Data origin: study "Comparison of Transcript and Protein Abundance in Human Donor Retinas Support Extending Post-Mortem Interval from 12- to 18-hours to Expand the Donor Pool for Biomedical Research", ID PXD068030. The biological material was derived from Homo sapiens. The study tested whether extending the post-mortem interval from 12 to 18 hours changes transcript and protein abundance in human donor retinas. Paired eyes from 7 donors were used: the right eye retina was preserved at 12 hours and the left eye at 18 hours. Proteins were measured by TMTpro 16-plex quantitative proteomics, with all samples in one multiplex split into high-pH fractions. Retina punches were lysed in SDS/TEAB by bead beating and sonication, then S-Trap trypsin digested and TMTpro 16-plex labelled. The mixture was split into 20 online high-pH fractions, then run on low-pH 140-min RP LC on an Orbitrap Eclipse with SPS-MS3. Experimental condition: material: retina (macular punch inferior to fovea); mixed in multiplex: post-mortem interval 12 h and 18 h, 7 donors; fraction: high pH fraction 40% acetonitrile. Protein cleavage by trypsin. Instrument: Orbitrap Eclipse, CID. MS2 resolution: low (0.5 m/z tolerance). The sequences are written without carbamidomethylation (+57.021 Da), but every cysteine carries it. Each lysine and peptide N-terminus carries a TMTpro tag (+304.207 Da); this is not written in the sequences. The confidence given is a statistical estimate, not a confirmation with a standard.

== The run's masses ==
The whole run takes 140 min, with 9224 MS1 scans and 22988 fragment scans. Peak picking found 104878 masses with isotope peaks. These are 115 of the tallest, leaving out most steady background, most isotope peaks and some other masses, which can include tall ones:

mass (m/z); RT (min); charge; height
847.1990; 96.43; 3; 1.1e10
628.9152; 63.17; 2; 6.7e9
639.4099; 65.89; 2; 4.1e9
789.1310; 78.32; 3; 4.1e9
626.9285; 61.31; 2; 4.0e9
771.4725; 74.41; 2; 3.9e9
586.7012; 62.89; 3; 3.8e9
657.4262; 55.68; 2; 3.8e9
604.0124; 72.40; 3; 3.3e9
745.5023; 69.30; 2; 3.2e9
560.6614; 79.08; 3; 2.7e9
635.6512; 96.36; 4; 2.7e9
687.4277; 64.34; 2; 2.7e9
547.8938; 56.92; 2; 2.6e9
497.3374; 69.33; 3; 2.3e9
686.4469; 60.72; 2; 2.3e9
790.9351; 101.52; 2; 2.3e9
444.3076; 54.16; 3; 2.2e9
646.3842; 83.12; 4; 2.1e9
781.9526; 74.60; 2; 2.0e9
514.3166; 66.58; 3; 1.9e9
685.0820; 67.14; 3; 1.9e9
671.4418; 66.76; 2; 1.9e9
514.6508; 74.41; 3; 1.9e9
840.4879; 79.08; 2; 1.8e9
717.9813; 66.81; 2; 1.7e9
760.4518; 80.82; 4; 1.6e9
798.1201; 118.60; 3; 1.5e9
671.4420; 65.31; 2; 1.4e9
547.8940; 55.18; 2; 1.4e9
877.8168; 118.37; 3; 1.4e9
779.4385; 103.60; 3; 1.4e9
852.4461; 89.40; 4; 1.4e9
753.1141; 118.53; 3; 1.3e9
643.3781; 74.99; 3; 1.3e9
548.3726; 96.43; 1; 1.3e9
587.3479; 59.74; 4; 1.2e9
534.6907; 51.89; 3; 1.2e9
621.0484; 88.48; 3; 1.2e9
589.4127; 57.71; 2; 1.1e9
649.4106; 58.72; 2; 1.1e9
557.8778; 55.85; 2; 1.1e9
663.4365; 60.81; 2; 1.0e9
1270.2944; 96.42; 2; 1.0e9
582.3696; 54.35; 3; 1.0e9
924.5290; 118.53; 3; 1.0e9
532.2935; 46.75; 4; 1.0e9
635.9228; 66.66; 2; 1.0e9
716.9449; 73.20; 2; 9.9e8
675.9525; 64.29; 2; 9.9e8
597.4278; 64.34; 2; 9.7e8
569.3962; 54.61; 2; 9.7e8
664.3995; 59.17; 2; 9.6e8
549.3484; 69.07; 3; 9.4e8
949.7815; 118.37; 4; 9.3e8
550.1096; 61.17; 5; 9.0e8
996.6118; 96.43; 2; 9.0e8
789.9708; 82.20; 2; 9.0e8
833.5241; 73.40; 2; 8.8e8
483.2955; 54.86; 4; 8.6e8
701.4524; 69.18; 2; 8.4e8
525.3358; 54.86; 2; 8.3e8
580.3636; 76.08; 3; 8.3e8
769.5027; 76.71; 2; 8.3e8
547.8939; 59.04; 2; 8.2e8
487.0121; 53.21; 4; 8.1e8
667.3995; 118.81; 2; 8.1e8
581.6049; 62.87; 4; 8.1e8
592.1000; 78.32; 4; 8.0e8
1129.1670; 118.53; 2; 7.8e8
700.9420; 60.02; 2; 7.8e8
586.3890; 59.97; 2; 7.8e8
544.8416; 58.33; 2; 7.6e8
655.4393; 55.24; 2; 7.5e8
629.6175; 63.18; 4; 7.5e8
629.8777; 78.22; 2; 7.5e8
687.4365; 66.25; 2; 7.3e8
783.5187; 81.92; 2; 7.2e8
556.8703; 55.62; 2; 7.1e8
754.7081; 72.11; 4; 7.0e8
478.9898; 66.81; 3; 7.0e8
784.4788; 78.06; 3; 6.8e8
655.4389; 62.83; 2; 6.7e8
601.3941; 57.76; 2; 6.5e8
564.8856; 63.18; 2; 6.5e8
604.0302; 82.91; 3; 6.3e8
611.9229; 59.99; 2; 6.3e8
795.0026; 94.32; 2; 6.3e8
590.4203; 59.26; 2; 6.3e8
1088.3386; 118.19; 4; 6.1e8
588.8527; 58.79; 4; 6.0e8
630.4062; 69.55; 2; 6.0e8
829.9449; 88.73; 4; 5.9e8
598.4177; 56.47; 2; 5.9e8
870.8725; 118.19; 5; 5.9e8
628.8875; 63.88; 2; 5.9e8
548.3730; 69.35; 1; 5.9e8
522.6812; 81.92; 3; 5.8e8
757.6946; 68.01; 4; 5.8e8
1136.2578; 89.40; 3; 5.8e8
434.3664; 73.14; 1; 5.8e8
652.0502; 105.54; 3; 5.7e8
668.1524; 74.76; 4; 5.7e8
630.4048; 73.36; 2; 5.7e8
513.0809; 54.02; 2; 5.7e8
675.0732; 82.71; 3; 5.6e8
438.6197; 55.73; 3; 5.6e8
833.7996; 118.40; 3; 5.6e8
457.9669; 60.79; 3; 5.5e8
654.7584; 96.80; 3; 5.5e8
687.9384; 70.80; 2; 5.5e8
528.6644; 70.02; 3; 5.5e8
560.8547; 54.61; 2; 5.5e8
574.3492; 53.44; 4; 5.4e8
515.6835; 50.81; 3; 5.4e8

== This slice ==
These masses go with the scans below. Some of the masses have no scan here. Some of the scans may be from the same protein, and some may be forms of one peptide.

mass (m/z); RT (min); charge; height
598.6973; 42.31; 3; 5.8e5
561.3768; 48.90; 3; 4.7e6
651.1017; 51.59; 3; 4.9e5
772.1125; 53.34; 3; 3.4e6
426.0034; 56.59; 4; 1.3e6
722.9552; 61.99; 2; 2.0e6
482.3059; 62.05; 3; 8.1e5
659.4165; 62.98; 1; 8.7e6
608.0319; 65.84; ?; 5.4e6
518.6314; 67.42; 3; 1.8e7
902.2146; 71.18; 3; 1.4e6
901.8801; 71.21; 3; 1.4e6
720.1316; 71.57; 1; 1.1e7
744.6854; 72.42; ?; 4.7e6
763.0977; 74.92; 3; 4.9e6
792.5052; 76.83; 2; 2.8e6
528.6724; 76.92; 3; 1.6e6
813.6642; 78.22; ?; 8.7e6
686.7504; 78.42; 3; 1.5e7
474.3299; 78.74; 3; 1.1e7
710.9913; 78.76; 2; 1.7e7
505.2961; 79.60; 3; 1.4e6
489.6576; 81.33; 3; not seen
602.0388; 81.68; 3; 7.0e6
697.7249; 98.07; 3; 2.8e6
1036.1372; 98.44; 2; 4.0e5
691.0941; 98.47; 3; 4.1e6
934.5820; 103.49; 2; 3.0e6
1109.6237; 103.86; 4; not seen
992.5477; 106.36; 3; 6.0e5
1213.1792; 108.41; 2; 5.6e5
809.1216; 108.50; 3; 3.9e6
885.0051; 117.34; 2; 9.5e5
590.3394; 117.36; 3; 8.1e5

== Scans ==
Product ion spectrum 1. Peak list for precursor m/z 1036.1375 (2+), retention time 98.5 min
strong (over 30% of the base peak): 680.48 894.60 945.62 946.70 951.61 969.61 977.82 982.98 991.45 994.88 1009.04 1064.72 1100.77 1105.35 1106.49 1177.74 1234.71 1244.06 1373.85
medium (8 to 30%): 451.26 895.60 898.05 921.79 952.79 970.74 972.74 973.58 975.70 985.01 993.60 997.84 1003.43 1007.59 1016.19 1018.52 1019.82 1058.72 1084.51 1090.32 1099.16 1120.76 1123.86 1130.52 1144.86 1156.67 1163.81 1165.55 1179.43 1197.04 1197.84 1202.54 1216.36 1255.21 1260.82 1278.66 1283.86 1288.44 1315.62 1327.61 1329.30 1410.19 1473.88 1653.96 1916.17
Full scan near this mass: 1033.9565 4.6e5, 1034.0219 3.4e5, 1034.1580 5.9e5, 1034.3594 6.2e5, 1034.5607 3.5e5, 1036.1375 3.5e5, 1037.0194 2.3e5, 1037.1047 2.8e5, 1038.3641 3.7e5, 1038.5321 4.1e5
Matched peaks:
| m/z | ion |
|---|---|
| 1177.74 | b(7) |
| 680.48 | y(3) |
| 1064.72 | b(6) |
| 894.60 | y(5) |
| 1373.85 | b(9)-18 |
| 951.61 | b(5) |
| 1260.82 | b(8)-18 |
| 451.26 | y(1) |
| 1653.96 | y(11) |
| 1120.76 | y(7) |
| 1007.59 | y(6) |
| 952.79 | b(5) M+1 |
| 1473.88 | y(10)-17 |
| 895.60 | y(5) M+1 |
Likeliest peptide: LYLQELITITQK (confident, 99%)
From: Proteasome adapter and scaffold protein ECM29 (ECPAS, Q5VYK3)

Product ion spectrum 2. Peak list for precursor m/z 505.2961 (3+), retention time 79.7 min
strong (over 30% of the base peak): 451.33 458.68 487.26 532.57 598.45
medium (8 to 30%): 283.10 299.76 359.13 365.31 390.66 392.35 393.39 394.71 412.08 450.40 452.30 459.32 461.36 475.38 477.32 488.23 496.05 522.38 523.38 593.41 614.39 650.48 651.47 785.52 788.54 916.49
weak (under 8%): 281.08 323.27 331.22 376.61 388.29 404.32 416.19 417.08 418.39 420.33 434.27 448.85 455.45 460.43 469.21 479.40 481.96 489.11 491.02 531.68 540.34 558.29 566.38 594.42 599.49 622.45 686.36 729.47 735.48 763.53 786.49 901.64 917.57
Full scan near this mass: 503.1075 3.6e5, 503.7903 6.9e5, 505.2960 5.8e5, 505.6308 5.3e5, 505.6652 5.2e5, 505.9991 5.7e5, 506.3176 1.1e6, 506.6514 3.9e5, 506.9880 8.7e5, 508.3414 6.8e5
Matched peaks:
| m/z | ion |
|---|---|
| 451.33 | y(1) |
| 532.57 | b(6)^2 |
| 598.45 | y(2) |
| 458.68 | b(5)^2 |
| 785.52 | b(4) |
| 365.31 | y(3)^2 |
| 393.39 | b(4)^2 |
| 452.30 | y(1) M+1 |
| 916.49 | b(5) |
| 299.76 | y(2)^2 |
| 686.36 | b(3) |
| 434.27 | y(1)-17 |
| 729.47 | y(3) |
| 786.49 | b(4) M+1 |
| 599.49 | y(2) M+1 |
| 917.57 | b(5) M+1 |
Likeliest peptide: YAFVMFK (confident, 98%)
From: RNA-binding protein 12B (RBM12B, Q8IXT5)

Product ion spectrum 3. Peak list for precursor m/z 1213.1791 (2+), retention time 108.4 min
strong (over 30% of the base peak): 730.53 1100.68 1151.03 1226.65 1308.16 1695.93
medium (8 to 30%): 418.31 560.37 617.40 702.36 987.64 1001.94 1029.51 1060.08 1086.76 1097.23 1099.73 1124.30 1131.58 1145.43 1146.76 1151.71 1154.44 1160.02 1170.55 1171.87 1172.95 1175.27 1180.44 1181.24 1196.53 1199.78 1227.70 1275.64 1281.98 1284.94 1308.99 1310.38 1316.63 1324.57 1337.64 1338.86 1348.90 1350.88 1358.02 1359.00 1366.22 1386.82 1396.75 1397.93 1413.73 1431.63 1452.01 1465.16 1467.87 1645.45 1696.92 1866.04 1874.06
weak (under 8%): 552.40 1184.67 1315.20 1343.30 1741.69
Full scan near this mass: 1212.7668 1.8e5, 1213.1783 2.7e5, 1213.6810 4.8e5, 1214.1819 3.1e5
Matched peaks:
| m/z | ion |
|---|---|
| 1695.93 | y(15) |
| 730.53 | b(5) |
| 1226.65 | y(10) |
| 1696.92 | y(15) M+1 |
| 617.40 | b(4) |
| 1866.04 | y(17) |
| 1086.76 | b(9) |
| 1467.87 | y(13) |
| 1396.75 | y(12) |
| 1227.70 | y(10) M+1 |
| 1199.78 | b(10) |
| 1397.93 | y(12) M+1 |
| 418.31 | b(1) |
| 1874.06 | b(16) |
| 1029.51 | b(8) |
| 560.37 | b(3) |
| 552.40 | y(4) |
Likeliest peptide: IAAGLPMAGIPFLTTDLTYR (probable, 90%)
From: Transmembrane protein 126A (TMEM126A, Q9H061)

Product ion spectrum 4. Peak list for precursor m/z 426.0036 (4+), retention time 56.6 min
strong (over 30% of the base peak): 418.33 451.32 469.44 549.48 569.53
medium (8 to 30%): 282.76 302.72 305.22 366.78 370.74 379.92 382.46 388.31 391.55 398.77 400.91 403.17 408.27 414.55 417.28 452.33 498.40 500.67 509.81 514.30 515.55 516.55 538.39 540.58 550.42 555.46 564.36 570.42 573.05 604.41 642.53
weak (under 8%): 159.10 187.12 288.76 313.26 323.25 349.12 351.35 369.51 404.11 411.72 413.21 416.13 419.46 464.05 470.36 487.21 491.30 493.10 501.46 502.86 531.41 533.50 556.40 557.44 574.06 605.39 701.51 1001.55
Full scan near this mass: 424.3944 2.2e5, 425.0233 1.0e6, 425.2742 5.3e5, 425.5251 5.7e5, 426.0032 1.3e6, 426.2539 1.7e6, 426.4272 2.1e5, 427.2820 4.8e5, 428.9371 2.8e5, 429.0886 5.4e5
Matched peaks:
| m/z | ion |
|---|---|
| 569.53 | b(6)^2 |
| 451.32 | y(1) |
| 549.48 | y(6)^2 |
| 469.44 | y(5)^2 |
| 418.33 | b(1) |
| 282.76 | y(2)^2 |
| 642.53 | y(7)^2 |
| 452.33 | y(1) M+1 |
| 604.41 | b(2) |
| 500.67 | b(5)^2 |
| 564.36 | y(2) |
| 366.78 | y(6)^3 |
| 400.91 | y(4)^2 |
| 159.10 | immonium W |
| 351.35 | y(3)^2 |
| 419.46 | b(1) M+1 |
| 701.51 | y(3) |
| 605.39 | b(2) M+1 |
Likeliest peptide: LWCHVHLK (confident, 99%)
From: Tyrosine-protein kinase BAZ1B (BAZ1B, Q9UIG0)

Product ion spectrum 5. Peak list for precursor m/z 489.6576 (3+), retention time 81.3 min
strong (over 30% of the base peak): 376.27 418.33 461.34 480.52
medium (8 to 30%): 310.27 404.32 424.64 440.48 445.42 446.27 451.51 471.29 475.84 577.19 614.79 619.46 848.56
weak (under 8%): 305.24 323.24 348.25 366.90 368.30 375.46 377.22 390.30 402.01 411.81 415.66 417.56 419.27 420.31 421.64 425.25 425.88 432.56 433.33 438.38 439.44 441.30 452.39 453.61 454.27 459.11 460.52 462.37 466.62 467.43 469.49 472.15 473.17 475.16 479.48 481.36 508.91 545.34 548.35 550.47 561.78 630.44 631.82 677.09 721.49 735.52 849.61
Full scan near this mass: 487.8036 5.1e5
Matched peaks: no ion series assigned
Likeliest peptide: no peptide assigned

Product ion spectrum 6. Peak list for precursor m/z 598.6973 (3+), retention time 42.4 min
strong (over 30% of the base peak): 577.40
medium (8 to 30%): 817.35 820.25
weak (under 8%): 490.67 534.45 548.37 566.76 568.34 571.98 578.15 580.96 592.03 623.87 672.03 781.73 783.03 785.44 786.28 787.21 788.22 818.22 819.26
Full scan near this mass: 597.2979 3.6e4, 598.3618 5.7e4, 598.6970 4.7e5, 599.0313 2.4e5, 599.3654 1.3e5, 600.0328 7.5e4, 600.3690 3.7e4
Matched peaks:
| m/z | ion |
|---|---|
| 623.87 | b(5)^2 |
| 548.37 | y(2) |
Likeliest peptide: M(ox)SFQKPK (likely, 65%) or another sequence or form (unlikely, 35%)
From: Oxidation resistance protein 1 (OXR1, Q8N573), if the peptide is right

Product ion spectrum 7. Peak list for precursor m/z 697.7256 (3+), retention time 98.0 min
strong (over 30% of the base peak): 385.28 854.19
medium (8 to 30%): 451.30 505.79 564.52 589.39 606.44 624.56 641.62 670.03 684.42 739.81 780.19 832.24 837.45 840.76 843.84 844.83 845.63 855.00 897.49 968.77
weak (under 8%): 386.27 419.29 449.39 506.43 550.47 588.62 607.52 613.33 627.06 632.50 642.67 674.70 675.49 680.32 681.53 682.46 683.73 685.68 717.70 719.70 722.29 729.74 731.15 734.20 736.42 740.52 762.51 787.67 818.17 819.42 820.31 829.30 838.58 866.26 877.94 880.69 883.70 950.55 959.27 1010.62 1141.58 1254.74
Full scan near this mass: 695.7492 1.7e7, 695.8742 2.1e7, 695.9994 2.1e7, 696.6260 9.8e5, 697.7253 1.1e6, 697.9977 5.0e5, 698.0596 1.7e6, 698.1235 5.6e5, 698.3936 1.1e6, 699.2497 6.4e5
Matched peaks:
| m/z | ion |
|---|---|
| 854.19 | b(12)^2 |
| 385.28 | y(3) |
| 837.45 | y(7) |
| 505.79 | b(6)^2 |
| 606.44 | b(3) |
| 897.49 | b(5) |
| 739.81 | b(10)^2 |
| 838.58 | y(7) M+1 |
| 386.27 | y(3) M+1 |
| 1254.74 | b(8) |
| 950.55 | y(8) |
| 1141.58 | b(7) |
| 613.33 | y(5) |
| 1010.62 | b(6) |
| 419.29 | y(7)^2 |
| 959.27 | b(14)^2 |
| 607.52 | b(3) M+1 |
Likeliest peptide: STIYQLMLHSLDPLR (confident, 99%)
From: Sodium/potassium/calcium exchanger 1 (SLC24A1, O60721)

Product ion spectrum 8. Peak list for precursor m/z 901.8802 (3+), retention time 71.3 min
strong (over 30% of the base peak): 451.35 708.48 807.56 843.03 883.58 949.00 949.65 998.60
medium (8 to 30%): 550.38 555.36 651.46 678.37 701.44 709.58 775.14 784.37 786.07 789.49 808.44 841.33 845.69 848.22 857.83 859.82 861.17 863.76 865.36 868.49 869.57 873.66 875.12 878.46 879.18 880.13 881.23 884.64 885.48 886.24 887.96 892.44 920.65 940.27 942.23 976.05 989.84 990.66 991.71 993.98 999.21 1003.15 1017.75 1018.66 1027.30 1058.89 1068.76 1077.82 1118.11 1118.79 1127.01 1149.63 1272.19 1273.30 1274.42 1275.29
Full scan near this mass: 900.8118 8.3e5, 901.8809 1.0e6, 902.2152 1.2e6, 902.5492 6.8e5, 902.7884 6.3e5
Matched peaks:
| m/z | ion |
|---|---|
| 883.58 | b(11)-18^2 |
| 949.00 | b(12)^2 |
| 843.03 | b(10)^2 |
| 998.60 | b(13)^2 |
| 708.48 | y(4) |
| 807.56 | y(5) |
| 451.35 | y(1) |
| 920.65 | y(6) |
| 1027.30 | b(14)^2 |
| 892.44 | b(11)^2 |
| 1077.82 | b(15)^2 |
| 808.44 | y(5) M+1 |
| 651.46 | y(3) |
| 555.36 | b(5)^2 |
| 550.38 | y(2) |
| 786.07 | b(9)^2 |
Likeliest peptide: KLGSDVFSQNVIVGTVK (confident, 99%)
From: Calcium-independent phospholipase A2-gamma (PNPLA8, Q9NP80)

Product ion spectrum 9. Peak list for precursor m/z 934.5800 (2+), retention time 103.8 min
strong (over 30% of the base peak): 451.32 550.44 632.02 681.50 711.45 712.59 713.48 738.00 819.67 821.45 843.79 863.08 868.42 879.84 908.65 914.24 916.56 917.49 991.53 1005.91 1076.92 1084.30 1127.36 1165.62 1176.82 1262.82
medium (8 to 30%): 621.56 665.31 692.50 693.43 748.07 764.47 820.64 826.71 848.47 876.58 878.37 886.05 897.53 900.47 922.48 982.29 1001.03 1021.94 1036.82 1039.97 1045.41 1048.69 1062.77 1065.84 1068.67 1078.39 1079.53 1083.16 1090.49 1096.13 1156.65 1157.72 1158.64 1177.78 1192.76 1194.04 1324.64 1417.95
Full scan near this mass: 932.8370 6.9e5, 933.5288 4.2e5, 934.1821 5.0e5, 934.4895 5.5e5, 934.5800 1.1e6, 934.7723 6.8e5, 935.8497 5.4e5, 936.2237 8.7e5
Matched peaks:
| m/z | ion |
|---|---|
| 451.32 | y(1) |
| 1176.82 | b(7) |
| 821.45 | y(5) |
| 1062.77 | y(7) |
| 692.50 | y(4) |
| 1417.95 | b(10) |
| 621.56 | y(3) |
| 1177.78 | b(7) M+1 |
| 665.31 | a(3) |
Likeliest peptide: IFQLLQEAGIK (possible, 40%) or IIQFIQEQLK (unlikely, 15%) or another sequence or form (possible, 45%)
The evidence is split between these peptides.
From: Bifunctional phosphoribosylaminoimidazole carboxylase/phosphoribosylaminoimidazole succinocarboxamide synthetase (PAICS, P22234), if the peptide is right

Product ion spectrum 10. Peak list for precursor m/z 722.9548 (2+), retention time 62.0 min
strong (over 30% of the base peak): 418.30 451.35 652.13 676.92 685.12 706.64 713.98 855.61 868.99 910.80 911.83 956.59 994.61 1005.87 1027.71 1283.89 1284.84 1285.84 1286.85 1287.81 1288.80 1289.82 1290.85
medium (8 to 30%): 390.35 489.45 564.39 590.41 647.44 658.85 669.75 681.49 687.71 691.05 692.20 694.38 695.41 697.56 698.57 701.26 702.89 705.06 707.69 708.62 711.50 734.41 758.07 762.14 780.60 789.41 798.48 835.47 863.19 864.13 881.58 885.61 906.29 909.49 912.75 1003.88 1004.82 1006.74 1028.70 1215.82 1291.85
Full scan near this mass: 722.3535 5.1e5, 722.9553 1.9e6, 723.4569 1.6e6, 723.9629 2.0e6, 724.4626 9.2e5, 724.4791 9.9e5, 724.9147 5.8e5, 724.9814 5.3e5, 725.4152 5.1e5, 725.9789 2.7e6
Matched peaks:
| m/z | ion |
|---|---|
| 1027.71 | y(7) |
| 451.35 | y(1) |
| 418.30 | b(1) |
| 994.61 | b(7) |
| 713.98 | prec-18^2 |
| 956.59 | y(6) |
| 855.61 | y(5) |
| 489.45 | b(2) |
| 881.58 | b(6) |
| 564.39 | y(2) |
| 590.41 | b(3) |
| 711.50 | y(3) |
| 390.35 | a(1) |
| 1028.70 | y(7) M+1 |
| 647.44 | b(4) |
| 798.48 | y(4) |
| 734.41 | b(5) |
Likeliest peptide: IATGSFLK (confident, 99%)
From: Bifunctional phosphoribosylaminoimidazole carboxylase/phosphoribosylaminoimidazole succinocarboxamide synthetase (PAICS, P22234)

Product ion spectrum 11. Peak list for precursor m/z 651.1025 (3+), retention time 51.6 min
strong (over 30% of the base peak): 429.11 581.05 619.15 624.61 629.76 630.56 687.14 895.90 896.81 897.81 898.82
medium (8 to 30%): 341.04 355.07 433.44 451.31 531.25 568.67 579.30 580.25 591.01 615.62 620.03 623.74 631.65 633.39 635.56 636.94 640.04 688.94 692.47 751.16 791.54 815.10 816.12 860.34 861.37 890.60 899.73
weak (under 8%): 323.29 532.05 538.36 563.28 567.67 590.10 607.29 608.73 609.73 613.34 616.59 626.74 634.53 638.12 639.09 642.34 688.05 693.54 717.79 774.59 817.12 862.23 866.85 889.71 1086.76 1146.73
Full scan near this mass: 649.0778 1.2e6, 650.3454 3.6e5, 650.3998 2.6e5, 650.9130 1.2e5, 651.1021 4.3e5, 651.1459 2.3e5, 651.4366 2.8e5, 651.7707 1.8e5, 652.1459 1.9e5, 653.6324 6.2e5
Matched peaks:
| m/z | ion |
|---|---|
| 581.05 | b(6)^2 |
| 687.14 | b(8)^2 |
| 451.31 | y(1) |
| 579.30 | y(2) |
| 692.47 | y(3) |
| 751.16 | b(9)^2 |
| 791.54 | y(4) |
| 890.60 | y(5) |
| 1086.76 | y(7) |
| 774.59 | y(4)-17 |
| 693.54 | y(3) M+1 |
Likeliest peptide: GAKPVVVLQK (confident, 99%)
From: Nipped-B-like protein (NIPBL, Q6KC79)

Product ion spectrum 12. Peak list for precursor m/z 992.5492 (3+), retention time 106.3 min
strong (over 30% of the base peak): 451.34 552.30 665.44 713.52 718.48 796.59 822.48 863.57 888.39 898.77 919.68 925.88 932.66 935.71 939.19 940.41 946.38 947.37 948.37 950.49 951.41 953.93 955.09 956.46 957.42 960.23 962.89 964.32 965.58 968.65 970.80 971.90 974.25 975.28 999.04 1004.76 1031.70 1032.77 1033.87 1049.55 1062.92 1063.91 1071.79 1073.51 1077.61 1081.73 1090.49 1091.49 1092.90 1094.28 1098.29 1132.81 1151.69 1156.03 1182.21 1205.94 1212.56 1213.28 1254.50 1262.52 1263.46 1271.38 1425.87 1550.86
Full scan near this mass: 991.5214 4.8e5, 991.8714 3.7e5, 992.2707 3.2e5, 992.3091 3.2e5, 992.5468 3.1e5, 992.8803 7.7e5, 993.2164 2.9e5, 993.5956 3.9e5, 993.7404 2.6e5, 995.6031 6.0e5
Matched peaks:
| m/z | ion |
|---|---|
| 955.09 | b(15)^2 |
| 1263.46 | b(21)^2 |
| 451.34 | y(1) |
| 1004.76 | b(16)^2 |
| 968.65 | y(6) |
| 552.30 | y(2) |
| 822.48 | b(5) |
| 1156.03 | b(19)^2 |
| 1550.86 | b(12) |
| 718.48 | b(11)^2 |
| 1212.56 | b(20)^2 |
| 1090.49 | b(18)^2 |
| 796.59 | y(4) |
| 1077.61 | y(17)^2 |
| 863.57 | y(13)^2 |
| 665.44 | y(3) |
| 1425.87 | y(10) |
Likeliest peptide: LVASM(ox)PLFANADPNFVTAMLTK (confident, 99%)
From: Potassium/sodium hyperpolarization-activated cyclic nucleotide-gated channel 2 (HCN2, Q9UL51)

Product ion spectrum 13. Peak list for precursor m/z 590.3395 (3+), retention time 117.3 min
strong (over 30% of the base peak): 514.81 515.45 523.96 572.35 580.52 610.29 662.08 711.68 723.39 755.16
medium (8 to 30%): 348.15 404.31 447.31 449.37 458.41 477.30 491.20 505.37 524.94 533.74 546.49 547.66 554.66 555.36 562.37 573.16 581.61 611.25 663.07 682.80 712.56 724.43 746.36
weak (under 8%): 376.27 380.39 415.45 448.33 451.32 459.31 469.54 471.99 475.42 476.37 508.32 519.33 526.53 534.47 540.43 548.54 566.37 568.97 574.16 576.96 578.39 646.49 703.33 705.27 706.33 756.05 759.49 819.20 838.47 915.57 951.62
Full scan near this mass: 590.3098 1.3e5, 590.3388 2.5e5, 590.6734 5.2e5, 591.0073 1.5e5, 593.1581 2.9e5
Matched peaks:
| m/z | ion |
|---|---|
| 711.68 | b(10)^2 |
| 580.52 | b(8)^2 |
| 514.81 | b(7)-18^2 |
| 662.08 | b(9)^2 |
| 723.39 | y(6) |
| 755.16 | b(11)^2 |
| 523.96 | b(7)^2 |
| 610.29 | y(5) |
| 724.43 | y(6) M+1 |
| 458.41 | b(6)-18^2 |
| 447.31 | y(4) |
| 348.15 | y(3) |
| 611.25 | y(5) M+1 |
| 505.37 | a(2) |
| 915.57 | b(6)-18 |
| 759.49 | b(4) |
| 646.49 | b(3) |
| 448.33 | y(4) M+1 |
Likeliest peptide: IDLLSSLIYVSQN (confident, 99%)
From: Receptor-interacting serine/threonine-protein kinase 1 (RIPK1, Q13546)

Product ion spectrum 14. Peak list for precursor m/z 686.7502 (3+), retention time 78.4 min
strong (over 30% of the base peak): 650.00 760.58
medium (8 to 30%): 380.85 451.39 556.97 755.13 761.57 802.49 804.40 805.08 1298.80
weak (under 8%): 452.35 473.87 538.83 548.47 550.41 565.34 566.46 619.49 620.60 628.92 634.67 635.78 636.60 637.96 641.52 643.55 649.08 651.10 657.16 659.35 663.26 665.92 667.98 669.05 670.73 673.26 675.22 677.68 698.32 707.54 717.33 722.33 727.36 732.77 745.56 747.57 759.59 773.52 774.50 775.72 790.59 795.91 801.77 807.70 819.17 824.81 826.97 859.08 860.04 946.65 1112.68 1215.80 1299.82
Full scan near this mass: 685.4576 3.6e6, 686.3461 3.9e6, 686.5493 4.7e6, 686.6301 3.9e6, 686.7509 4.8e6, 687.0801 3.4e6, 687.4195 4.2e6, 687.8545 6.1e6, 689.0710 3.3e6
Matched peaks:
| m/z | ion |
|---|---|
| 650.00 | b(8)^2 |
| 760.58 | y(4) |
| 451.39 | y(1) |
| 804.40 | b(11)^2 |
| 380.85 | y(4)^2 |
| 556.97 | b(7)^2 |
| 761.57 | y(4) M+1 |
| 1298.80 | b(8) |
| 755.13 | b(10)^2 |
| 550.41 | y(2) |
| 473.87 | y(5)^2 |
| 643.55 | y(8)^2 |
| 773.52 | b(4) |
| 1112.68 | b(7) |
| 452.35 | y(1) M+1 |
| 1299.82 | b(8) M+1 |
| 946.65 | y(5) |
| 707.54 | y(9)^2 |
Likeliest peptide: LLNQPNQWPLVK (confident, 99%)
From: Junction plakoglobin (JUP, P14923)

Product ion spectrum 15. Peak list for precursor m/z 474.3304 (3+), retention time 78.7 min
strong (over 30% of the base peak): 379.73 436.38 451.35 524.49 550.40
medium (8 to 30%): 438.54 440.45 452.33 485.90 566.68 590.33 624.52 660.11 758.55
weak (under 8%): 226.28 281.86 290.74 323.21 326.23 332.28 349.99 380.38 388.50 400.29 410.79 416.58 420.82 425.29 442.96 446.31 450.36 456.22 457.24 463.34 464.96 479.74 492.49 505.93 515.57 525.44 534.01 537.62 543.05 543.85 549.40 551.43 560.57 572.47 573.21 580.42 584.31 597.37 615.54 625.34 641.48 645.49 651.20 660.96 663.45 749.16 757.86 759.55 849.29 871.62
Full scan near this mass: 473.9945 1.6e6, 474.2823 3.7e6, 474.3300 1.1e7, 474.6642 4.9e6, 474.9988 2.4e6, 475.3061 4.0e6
Matched peaks:
| m/z | ion |
|---|---|
| 436.38 | b(5)^2 |
| 451.35 | y(1) |
| 550.40 | y(2) |
| 379.73 | b(4)^2 |
| 485.90 | b(6)^2 |
| 758.55 | b(4) |
| 452.33 | y(1) M+1 |
| 551.43 | y(2) M+1 |
| 759.55 | b(4) M+1 |
| 871.62 | b(5) |
| 663.45 | y(3) |
Likeliest peptide: LVQLLVK (probable, 90%) or NLILLVK (unlikely, 5%)
The evidence is split between these peptides.
From: Junction plakoglobin (JUP, P14923)

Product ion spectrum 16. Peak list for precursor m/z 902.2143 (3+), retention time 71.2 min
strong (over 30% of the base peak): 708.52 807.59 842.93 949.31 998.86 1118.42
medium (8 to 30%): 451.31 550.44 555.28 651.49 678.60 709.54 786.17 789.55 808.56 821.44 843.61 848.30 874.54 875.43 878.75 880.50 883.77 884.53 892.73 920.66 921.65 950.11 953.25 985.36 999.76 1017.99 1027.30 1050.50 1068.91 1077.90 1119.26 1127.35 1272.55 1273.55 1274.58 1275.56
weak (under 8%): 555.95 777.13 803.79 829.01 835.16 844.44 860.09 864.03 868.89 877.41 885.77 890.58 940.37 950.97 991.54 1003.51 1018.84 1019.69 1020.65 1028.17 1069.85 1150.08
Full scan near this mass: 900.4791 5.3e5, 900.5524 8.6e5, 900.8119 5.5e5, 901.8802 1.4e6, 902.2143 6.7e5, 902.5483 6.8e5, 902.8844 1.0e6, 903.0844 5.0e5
Matched peaks:
| m/z | ion |
|---|---|
| 949.31 | b(12)^2 |
| 998.86 | b(13)^2 |
| 708.52 | y(4) |
| 807.59 | y(5) |
| 842.93 | b(10)^2 |
| 1118.42 | b(16)-18^2 |
| 920.66 | y(6) |
| 892.73 | b(11)^2 |
| 1027.30 | b(14)^2 |
| 451.31 | y(1) |
| 1077.90 | b(15)^2 |
| 1127.35 | b(16)^2 |
| 1068.91 | b(15)-18^2 |
| 651.49 | y(3) |
| 808.56 | y(5) M+1 |
| 786.17 | b(9)^2 |
| 921.65 | y(6) M+1 |
| 550.44 | y(2) |
| 883.77 | b(11)-18^2 |
| 678.60 | b(7)^2 |
| 1019.69 | y(7) |
| 777.13 | b(9)-18^2 |
| 1020.65 | y(7) M+1 |
Likeliest peptide: KLGSDVFSQNVIVGTVK picked at isotope +1 (confident, 99%)
From: Calcium-independent phospholipase A2-gamma (PNPLA8, Q9NP80)

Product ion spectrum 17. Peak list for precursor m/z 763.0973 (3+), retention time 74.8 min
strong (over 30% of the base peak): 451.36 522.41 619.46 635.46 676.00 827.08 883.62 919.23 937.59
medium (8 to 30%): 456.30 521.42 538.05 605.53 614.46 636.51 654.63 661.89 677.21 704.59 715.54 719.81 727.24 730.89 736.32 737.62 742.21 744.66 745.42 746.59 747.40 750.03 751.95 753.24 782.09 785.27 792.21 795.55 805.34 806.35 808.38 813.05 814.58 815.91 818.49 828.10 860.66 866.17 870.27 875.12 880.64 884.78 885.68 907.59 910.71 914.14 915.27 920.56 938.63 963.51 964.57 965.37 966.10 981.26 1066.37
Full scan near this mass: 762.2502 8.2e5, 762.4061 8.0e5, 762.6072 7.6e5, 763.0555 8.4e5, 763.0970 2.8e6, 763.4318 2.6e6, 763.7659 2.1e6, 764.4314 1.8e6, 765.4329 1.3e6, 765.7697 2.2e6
Matched peaks:
| m/z | ion |
|---|---|
| 827.08 | b(11)^2 |
| 883.62 | b(12)^2 |
| 919.23 | b(13)^2 |
| 676.00 | b(8)^2 |
| 619.46 | b(7)^2 |
| 522.41 | y(2) |
| 635.46 | y(3) |
| 451.36 | y(1) |
| 937.59 | y(6) |
| 538.05 | b(6)^2 |
| 704.59 | b(9)^2 |
| 880.64 | y(5) |
| 920.56 | y(6)-17 |
| 938.63 | y(6) M+1 |
| 636.51 | y(3) M+1 |
| 456.30 | b(5)^2 |
Likeliest peptide: INIHEYYLGNMLAK (confident, 99%)
From: Endoplasmic reticulum lectin 1 (ERLEC1, Q96DZ1)

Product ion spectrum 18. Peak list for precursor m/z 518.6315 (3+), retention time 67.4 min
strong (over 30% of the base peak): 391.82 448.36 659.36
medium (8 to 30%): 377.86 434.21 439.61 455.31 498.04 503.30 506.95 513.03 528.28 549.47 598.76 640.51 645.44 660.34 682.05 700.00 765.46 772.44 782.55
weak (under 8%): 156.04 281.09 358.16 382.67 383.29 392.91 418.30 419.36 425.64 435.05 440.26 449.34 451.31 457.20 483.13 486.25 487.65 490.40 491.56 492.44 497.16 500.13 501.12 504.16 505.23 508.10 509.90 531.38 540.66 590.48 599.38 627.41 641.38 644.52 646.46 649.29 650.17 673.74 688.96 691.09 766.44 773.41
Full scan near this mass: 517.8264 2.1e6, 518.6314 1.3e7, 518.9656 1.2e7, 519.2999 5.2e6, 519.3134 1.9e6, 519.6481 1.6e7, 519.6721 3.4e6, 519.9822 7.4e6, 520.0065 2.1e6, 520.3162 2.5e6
Matched peaks:
| m/z | ion |
|---|---|
| 391.82 | b(4)^2 |
| 659.36 | y(6) |
| 448.36 | b(5)^2 |
| 645.44 | b(3) |
| 772.44 | y(7) |
| 549.47 | b(7)^2 |
| 660.34 | y(6) M+1 |
| 640.51 | b(9)-18^2 |
| 598.76 | b(8)^2 |
| 377.86 | y(7)-18^2 |
| 700.00 | b(10)^2 |
| 782.55 | b(4) |
| 455.31 | y(8)^2 |
| 503.30 | y(9)-18^2 or a(2) |
| 765.46 | b(4)-17 |
| 528.28 | y(5) |
| 773.41 | y(7) M+1 |
| 646.46 | b(3) M+1 |
| 358.16 | y(3) |
| 457.20 | y(4) |
| 418.30 | b(1) |
| 156.04 | y(1) |
| 531.38 | b(2) |
| 766.44 | b(4)-17 M+1 |
| 627.41 | b(3)-18 |
Likeliest peptide: LLNHIMAVTTH (confident, 99%)
From: NADH dehydrogenase [ubiquinone] iron-sulfur protein 2, mitochondrial (NDUFS2, O75306)

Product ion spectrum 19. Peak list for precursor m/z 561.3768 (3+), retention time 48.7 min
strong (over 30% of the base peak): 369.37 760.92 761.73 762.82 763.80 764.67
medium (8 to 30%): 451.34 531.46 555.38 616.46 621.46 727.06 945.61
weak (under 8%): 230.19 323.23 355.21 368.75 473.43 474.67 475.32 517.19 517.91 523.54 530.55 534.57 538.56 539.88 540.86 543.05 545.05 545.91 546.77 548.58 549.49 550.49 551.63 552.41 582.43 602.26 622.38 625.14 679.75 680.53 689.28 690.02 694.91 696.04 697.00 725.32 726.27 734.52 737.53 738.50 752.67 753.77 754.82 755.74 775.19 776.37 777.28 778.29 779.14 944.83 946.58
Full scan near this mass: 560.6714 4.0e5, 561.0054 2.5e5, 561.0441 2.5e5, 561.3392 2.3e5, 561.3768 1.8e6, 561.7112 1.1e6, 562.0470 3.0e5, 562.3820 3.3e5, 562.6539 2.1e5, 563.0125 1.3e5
Matched peaks:
| m/z | ion |
|---|---|
| 369.37 | b(1)^2 |
| 945.61 | y(6) |
| 531.46 | b(4)^2 |
| 616.46 | b(6)^2 |
| 555.38 | prec-18^3 |
| 621.46 | y(3) |
| 451.34 | y(1) |
| 737.53 | b(1) |
| 946.58 | y(6) M+1 |
| 473.43 | y(6)^2 |
| 734.52 | y(4) |
| 622.38 | y(3) M+1 |
| 738.50 | b(1) M+1 |
Likeliest peptide: KPNLGLK (unlikely, 30%) or another sequence or form (likely, 70%)
From: Tyrosine-protein kinase BAZ1B (BAZ1B, Q9UIG0), if the peptide is right

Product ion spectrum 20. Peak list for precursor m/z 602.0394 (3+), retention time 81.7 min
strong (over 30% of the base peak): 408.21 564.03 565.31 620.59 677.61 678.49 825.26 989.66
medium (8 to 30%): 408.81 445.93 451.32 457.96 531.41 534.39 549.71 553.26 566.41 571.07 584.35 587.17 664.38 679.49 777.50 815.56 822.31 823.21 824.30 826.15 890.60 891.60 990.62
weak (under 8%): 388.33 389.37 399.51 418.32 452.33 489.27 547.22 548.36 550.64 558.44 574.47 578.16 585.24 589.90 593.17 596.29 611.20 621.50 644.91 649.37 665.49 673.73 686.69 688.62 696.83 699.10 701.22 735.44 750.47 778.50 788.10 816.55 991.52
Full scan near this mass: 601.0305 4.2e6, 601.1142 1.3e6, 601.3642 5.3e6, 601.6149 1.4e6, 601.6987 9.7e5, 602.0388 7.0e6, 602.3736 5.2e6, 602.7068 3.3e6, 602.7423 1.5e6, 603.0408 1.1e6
Matched peaks:
| m/z | ion |
|---|---|
| 564.03 | b(7)^2 |
| 565.31 | y(2) |
| 678.49 | y(3) |
| 989.66 | b(6) |
| 620.59 | b(8)^2 |
| 408.21 | y(4)^2 |
| 677.61 | b(9)^2 |
| 890.60 | b(5) |
| 815.56 | y(4) |
| 990.62 | b(6) M+1 |
| 451.32 | y(1) |
| 777.50 | b(4) |
| 566.41 | y(2) M+1 |
| 679.49 | y(3) M+1 |
| 664.38 | b(3) |
| 571.07 | y(7)^2 |
| 445.93 | b(5)^2 |
| 457.96 | y(5)^2 |
| 891.60 | b(5) M+1 |
| 816.55 | y(4) M+1 |
| 665.49 | b(3) M+1 |
| 778.50 | b(4) M+1 |
| 548.36 | y(2)-17 |
| 452.33 | y(1) M+1 |
Likeliest peptide: VMELLVHLNK (confident, 99%)
From: Proteasome adapter and scaffold protein ECM29 (ECPAS, Q5VYK3)

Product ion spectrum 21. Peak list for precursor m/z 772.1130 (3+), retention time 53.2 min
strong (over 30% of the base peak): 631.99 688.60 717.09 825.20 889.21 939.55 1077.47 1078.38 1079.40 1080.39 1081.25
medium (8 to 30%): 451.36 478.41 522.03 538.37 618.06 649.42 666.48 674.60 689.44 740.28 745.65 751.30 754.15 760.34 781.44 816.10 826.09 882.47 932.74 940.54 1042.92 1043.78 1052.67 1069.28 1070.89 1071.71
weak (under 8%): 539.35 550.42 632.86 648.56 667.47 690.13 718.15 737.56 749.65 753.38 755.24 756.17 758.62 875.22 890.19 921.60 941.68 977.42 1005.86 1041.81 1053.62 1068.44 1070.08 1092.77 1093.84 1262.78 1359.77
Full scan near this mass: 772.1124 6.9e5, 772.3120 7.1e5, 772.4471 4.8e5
Matched peaks:
| m/z | ion |
|---|---|
| 688.60 | b(7)^2 |
| 825.20 | b(10)^2 |
| 631.99 | b(6)^2 |
| 939.55 | y(6) |
| 717.09 | b(8)^2 |
| 889.21 | b(11)^2 |
| 666.48 | y(3) |
| 538.37 | y(2) |
| 649.42 | y(3)-17 |
| 932.74 | b(12)^2 |
| 940.54 | y(6) M+1 |
| 451.36 | y(1) |
| 1052.67 | y(7) |
| 1071.71 | a(5) |
| 882.47 | y(5) |
| 478.41 | b(3)^2 |
| 754.15 | y(11)^2 |
| 781.44 | y(4) |
| 522.03 | b(4)^2 |
| 816.10 | b(10)-18^2 |
| 667.47 | y(3) M+1 |
| 550.42 | b(5)^2 |
| 758.62 | b(9)-18^2 |
| 921.60 | y(6)-18 |
| 1262.78 | b(6) |
| 1053.62 | y(7) M+1 |
| 737.56 | b(1) |
| 1359.77 | y(10) |
| 539.35 | y(2) M+1 |
Likeliest peptide: KAFSGYLGTDQSK (confident, 99%)
From: S-formylglutathione hydrolase (ESD, P10768)

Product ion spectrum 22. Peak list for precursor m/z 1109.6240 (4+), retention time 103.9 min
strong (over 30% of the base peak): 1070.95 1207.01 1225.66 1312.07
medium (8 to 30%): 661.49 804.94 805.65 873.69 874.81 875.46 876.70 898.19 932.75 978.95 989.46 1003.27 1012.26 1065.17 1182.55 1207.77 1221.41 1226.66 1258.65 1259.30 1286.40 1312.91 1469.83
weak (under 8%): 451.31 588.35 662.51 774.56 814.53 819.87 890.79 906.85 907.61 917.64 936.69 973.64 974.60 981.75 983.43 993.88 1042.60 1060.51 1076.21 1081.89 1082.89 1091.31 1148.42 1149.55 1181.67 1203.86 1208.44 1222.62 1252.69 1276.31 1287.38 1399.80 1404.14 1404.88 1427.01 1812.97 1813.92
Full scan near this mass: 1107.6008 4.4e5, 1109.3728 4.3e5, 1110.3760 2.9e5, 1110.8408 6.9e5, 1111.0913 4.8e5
Matched peaks:
| m/z | ion |
|---|---|
| 1312.07 | y(21)^2 |
| 1207.01 | y(19)^2 |
| 1225.66 | b(9) |
| 1070.95 | y(27)^3 |
| 661.49 | y(3) |
| 804.94 | y(19)^3 |
| 989.46 | y(25)^3 or y(15)^2 |
| 1226.66 | b(9) M+1 |
| 1286.40 | b(22)^2 |
| 932.75 | y(14)^2 |
| 873.69 | y(5) |
| 1012.26 | b(17)^2 |
| 1469.83 | b(11) |
| 1812.97 | b(15) |
| 774.56 | y(4) |
| 662.51 | y(3) M+1 |
| 1813.92 | b(15) M+1 |
| 1203.86 | y(31)^3 |
| 1060.51 | b(18)^2 |
| 451.31 | y(1) |
Likeliest peptide: LSSSFGNLDPFGTGQPLPPLQIPQQTAQHSIVLPLK picked at isotope +1 (probable, 90%)
From: Protein transport protein Sec31A (SEC31A, O94979)

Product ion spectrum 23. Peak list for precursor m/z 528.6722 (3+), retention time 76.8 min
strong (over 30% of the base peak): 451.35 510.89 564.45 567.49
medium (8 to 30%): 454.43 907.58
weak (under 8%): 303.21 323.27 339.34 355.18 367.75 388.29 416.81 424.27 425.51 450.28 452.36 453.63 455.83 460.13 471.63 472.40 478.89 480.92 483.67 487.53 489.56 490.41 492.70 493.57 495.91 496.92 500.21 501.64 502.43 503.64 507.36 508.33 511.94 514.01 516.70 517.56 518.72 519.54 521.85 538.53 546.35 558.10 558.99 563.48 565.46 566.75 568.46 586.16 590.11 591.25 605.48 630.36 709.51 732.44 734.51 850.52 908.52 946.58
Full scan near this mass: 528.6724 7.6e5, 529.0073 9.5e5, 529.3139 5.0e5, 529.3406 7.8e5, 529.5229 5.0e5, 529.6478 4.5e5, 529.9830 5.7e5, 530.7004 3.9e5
Matched peaks:
| m/z | ion |
|---|---|
| 510.89 | b(7)^2 |
| 451.35 | y(1) |
| 564.45 | y(2) |
| 454.43 | b(6)^2 |
| 907.58 | b(6) |
| 565.46 | y(2) M+1 |
| 908.52 | b(6) M+1 |
| 367.75 | y(4)^2 |
| 734.51 | y(4) |
| 850.52 | b(5) |
Likeliest peptide: FSPTLGILK (confident, 99%)
From: Ankyrin repeat domain-containing protein 29 (ANKRD29, Q8N6D5)

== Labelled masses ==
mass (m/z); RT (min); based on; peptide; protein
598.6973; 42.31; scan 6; M(ox)SFQKPK (uncertain); OXR1, if the peptide is right
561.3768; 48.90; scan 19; KPNLGLK (only a guess); BAZ1B, if the peptide is right
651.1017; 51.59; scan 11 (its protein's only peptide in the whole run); GAKPVVVLQK; NIPBL (rests on one peptide)
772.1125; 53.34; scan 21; KAFSGYLGTDQSK; ESD
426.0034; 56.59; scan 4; LWCHVHLK; BAZ1B
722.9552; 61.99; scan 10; IATGSFLK; PAICS
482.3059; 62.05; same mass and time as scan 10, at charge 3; IATGSFLK; PAICS
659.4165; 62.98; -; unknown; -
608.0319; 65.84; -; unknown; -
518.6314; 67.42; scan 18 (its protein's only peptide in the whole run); LLNHIMAVTTH; NDUFS2 (rests on one peptide)
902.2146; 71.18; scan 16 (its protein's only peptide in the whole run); KLGSDVFSQNVIVGTVK picked at isotope +1; PNPLA8 (rests on one peptide)
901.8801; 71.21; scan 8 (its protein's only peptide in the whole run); KLGSDVFSQNVIVGTVK; PNPLA8 (rests on one peptide)
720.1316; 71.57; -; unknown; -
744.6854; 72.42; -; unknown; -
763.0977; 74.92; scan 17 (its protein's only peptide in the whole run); INIHEYYLGNMLAK; ERLEC1 (rests on one peptide)
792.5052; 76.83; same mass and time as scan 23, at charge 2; FSPTLGILK; ANKRD29
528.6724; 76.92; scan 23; FSPTLGILK; ANKRD29
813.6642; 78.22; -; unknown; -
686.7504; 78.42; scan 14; LLNQPNQWPLVK; JUP
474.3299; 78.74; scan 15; LVQLLVK; JUP
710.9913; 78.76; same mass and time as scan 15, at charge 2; LVQLLVK; JUP
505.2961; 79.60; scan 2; YAFVMFK; RBM12B
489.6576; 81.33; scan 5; unknown; -
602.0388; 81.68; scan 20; VMELLVHLNK; ECPAS
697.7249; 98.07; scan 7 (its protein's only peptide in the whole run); STIYQLMLHSLDPLR; SLC24A1 (rests on one peptide)
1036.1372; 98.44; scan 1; LYLQELITITQK; ECPAS
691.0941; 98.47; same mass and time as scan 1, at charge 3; LYLQELITITQK; ECPAS
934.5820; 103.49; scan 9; IFQLLQEAGIK (only a guess); PAICS, if the peptide is right
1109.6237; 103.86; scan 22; LSSSFGNLDPFGTGQPLPPLQIPQQTAQHSIVLPLK picked at isotope +1; SEC31A
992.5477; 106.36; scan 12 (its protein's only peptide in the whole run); LVASM(ox)PLFANADPNFVTAMLTK; HCN2 (rests on one peptide)
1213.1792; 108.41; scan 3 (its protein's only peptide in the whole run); IAAGLPMAGIPFLTTDLTYR; TMEM126A (rests on one peptide)
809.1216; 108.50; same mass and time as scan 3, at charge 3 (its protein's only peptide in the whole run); IAAGLPMAGIPFLTTDLTYR; TMEM126A (rests on one peptide)
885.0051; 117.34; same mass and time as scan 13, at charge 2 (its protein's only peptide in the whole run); IDLLSSLIYVSQN; RIPK1 (rests on one peptide)
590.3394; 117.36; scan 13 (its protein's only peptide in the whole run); IDLLSSLIYVSQN; RIPK1 (rests on one peptide)

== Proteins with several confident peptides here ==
- Scans 1 and 20: 2 peptides of Proteasome adapter and scaffold protein ECM29 (ECPAS, Q5VYK3). These scans cover residues 58-67 and 1523-1534 of its 1845 residues.
- Scans 14 and 15: 2 peptides of Junction plakoglobin (JUP, P14923). These scans cover residues 488-499 and 527-533 of its 745 residues.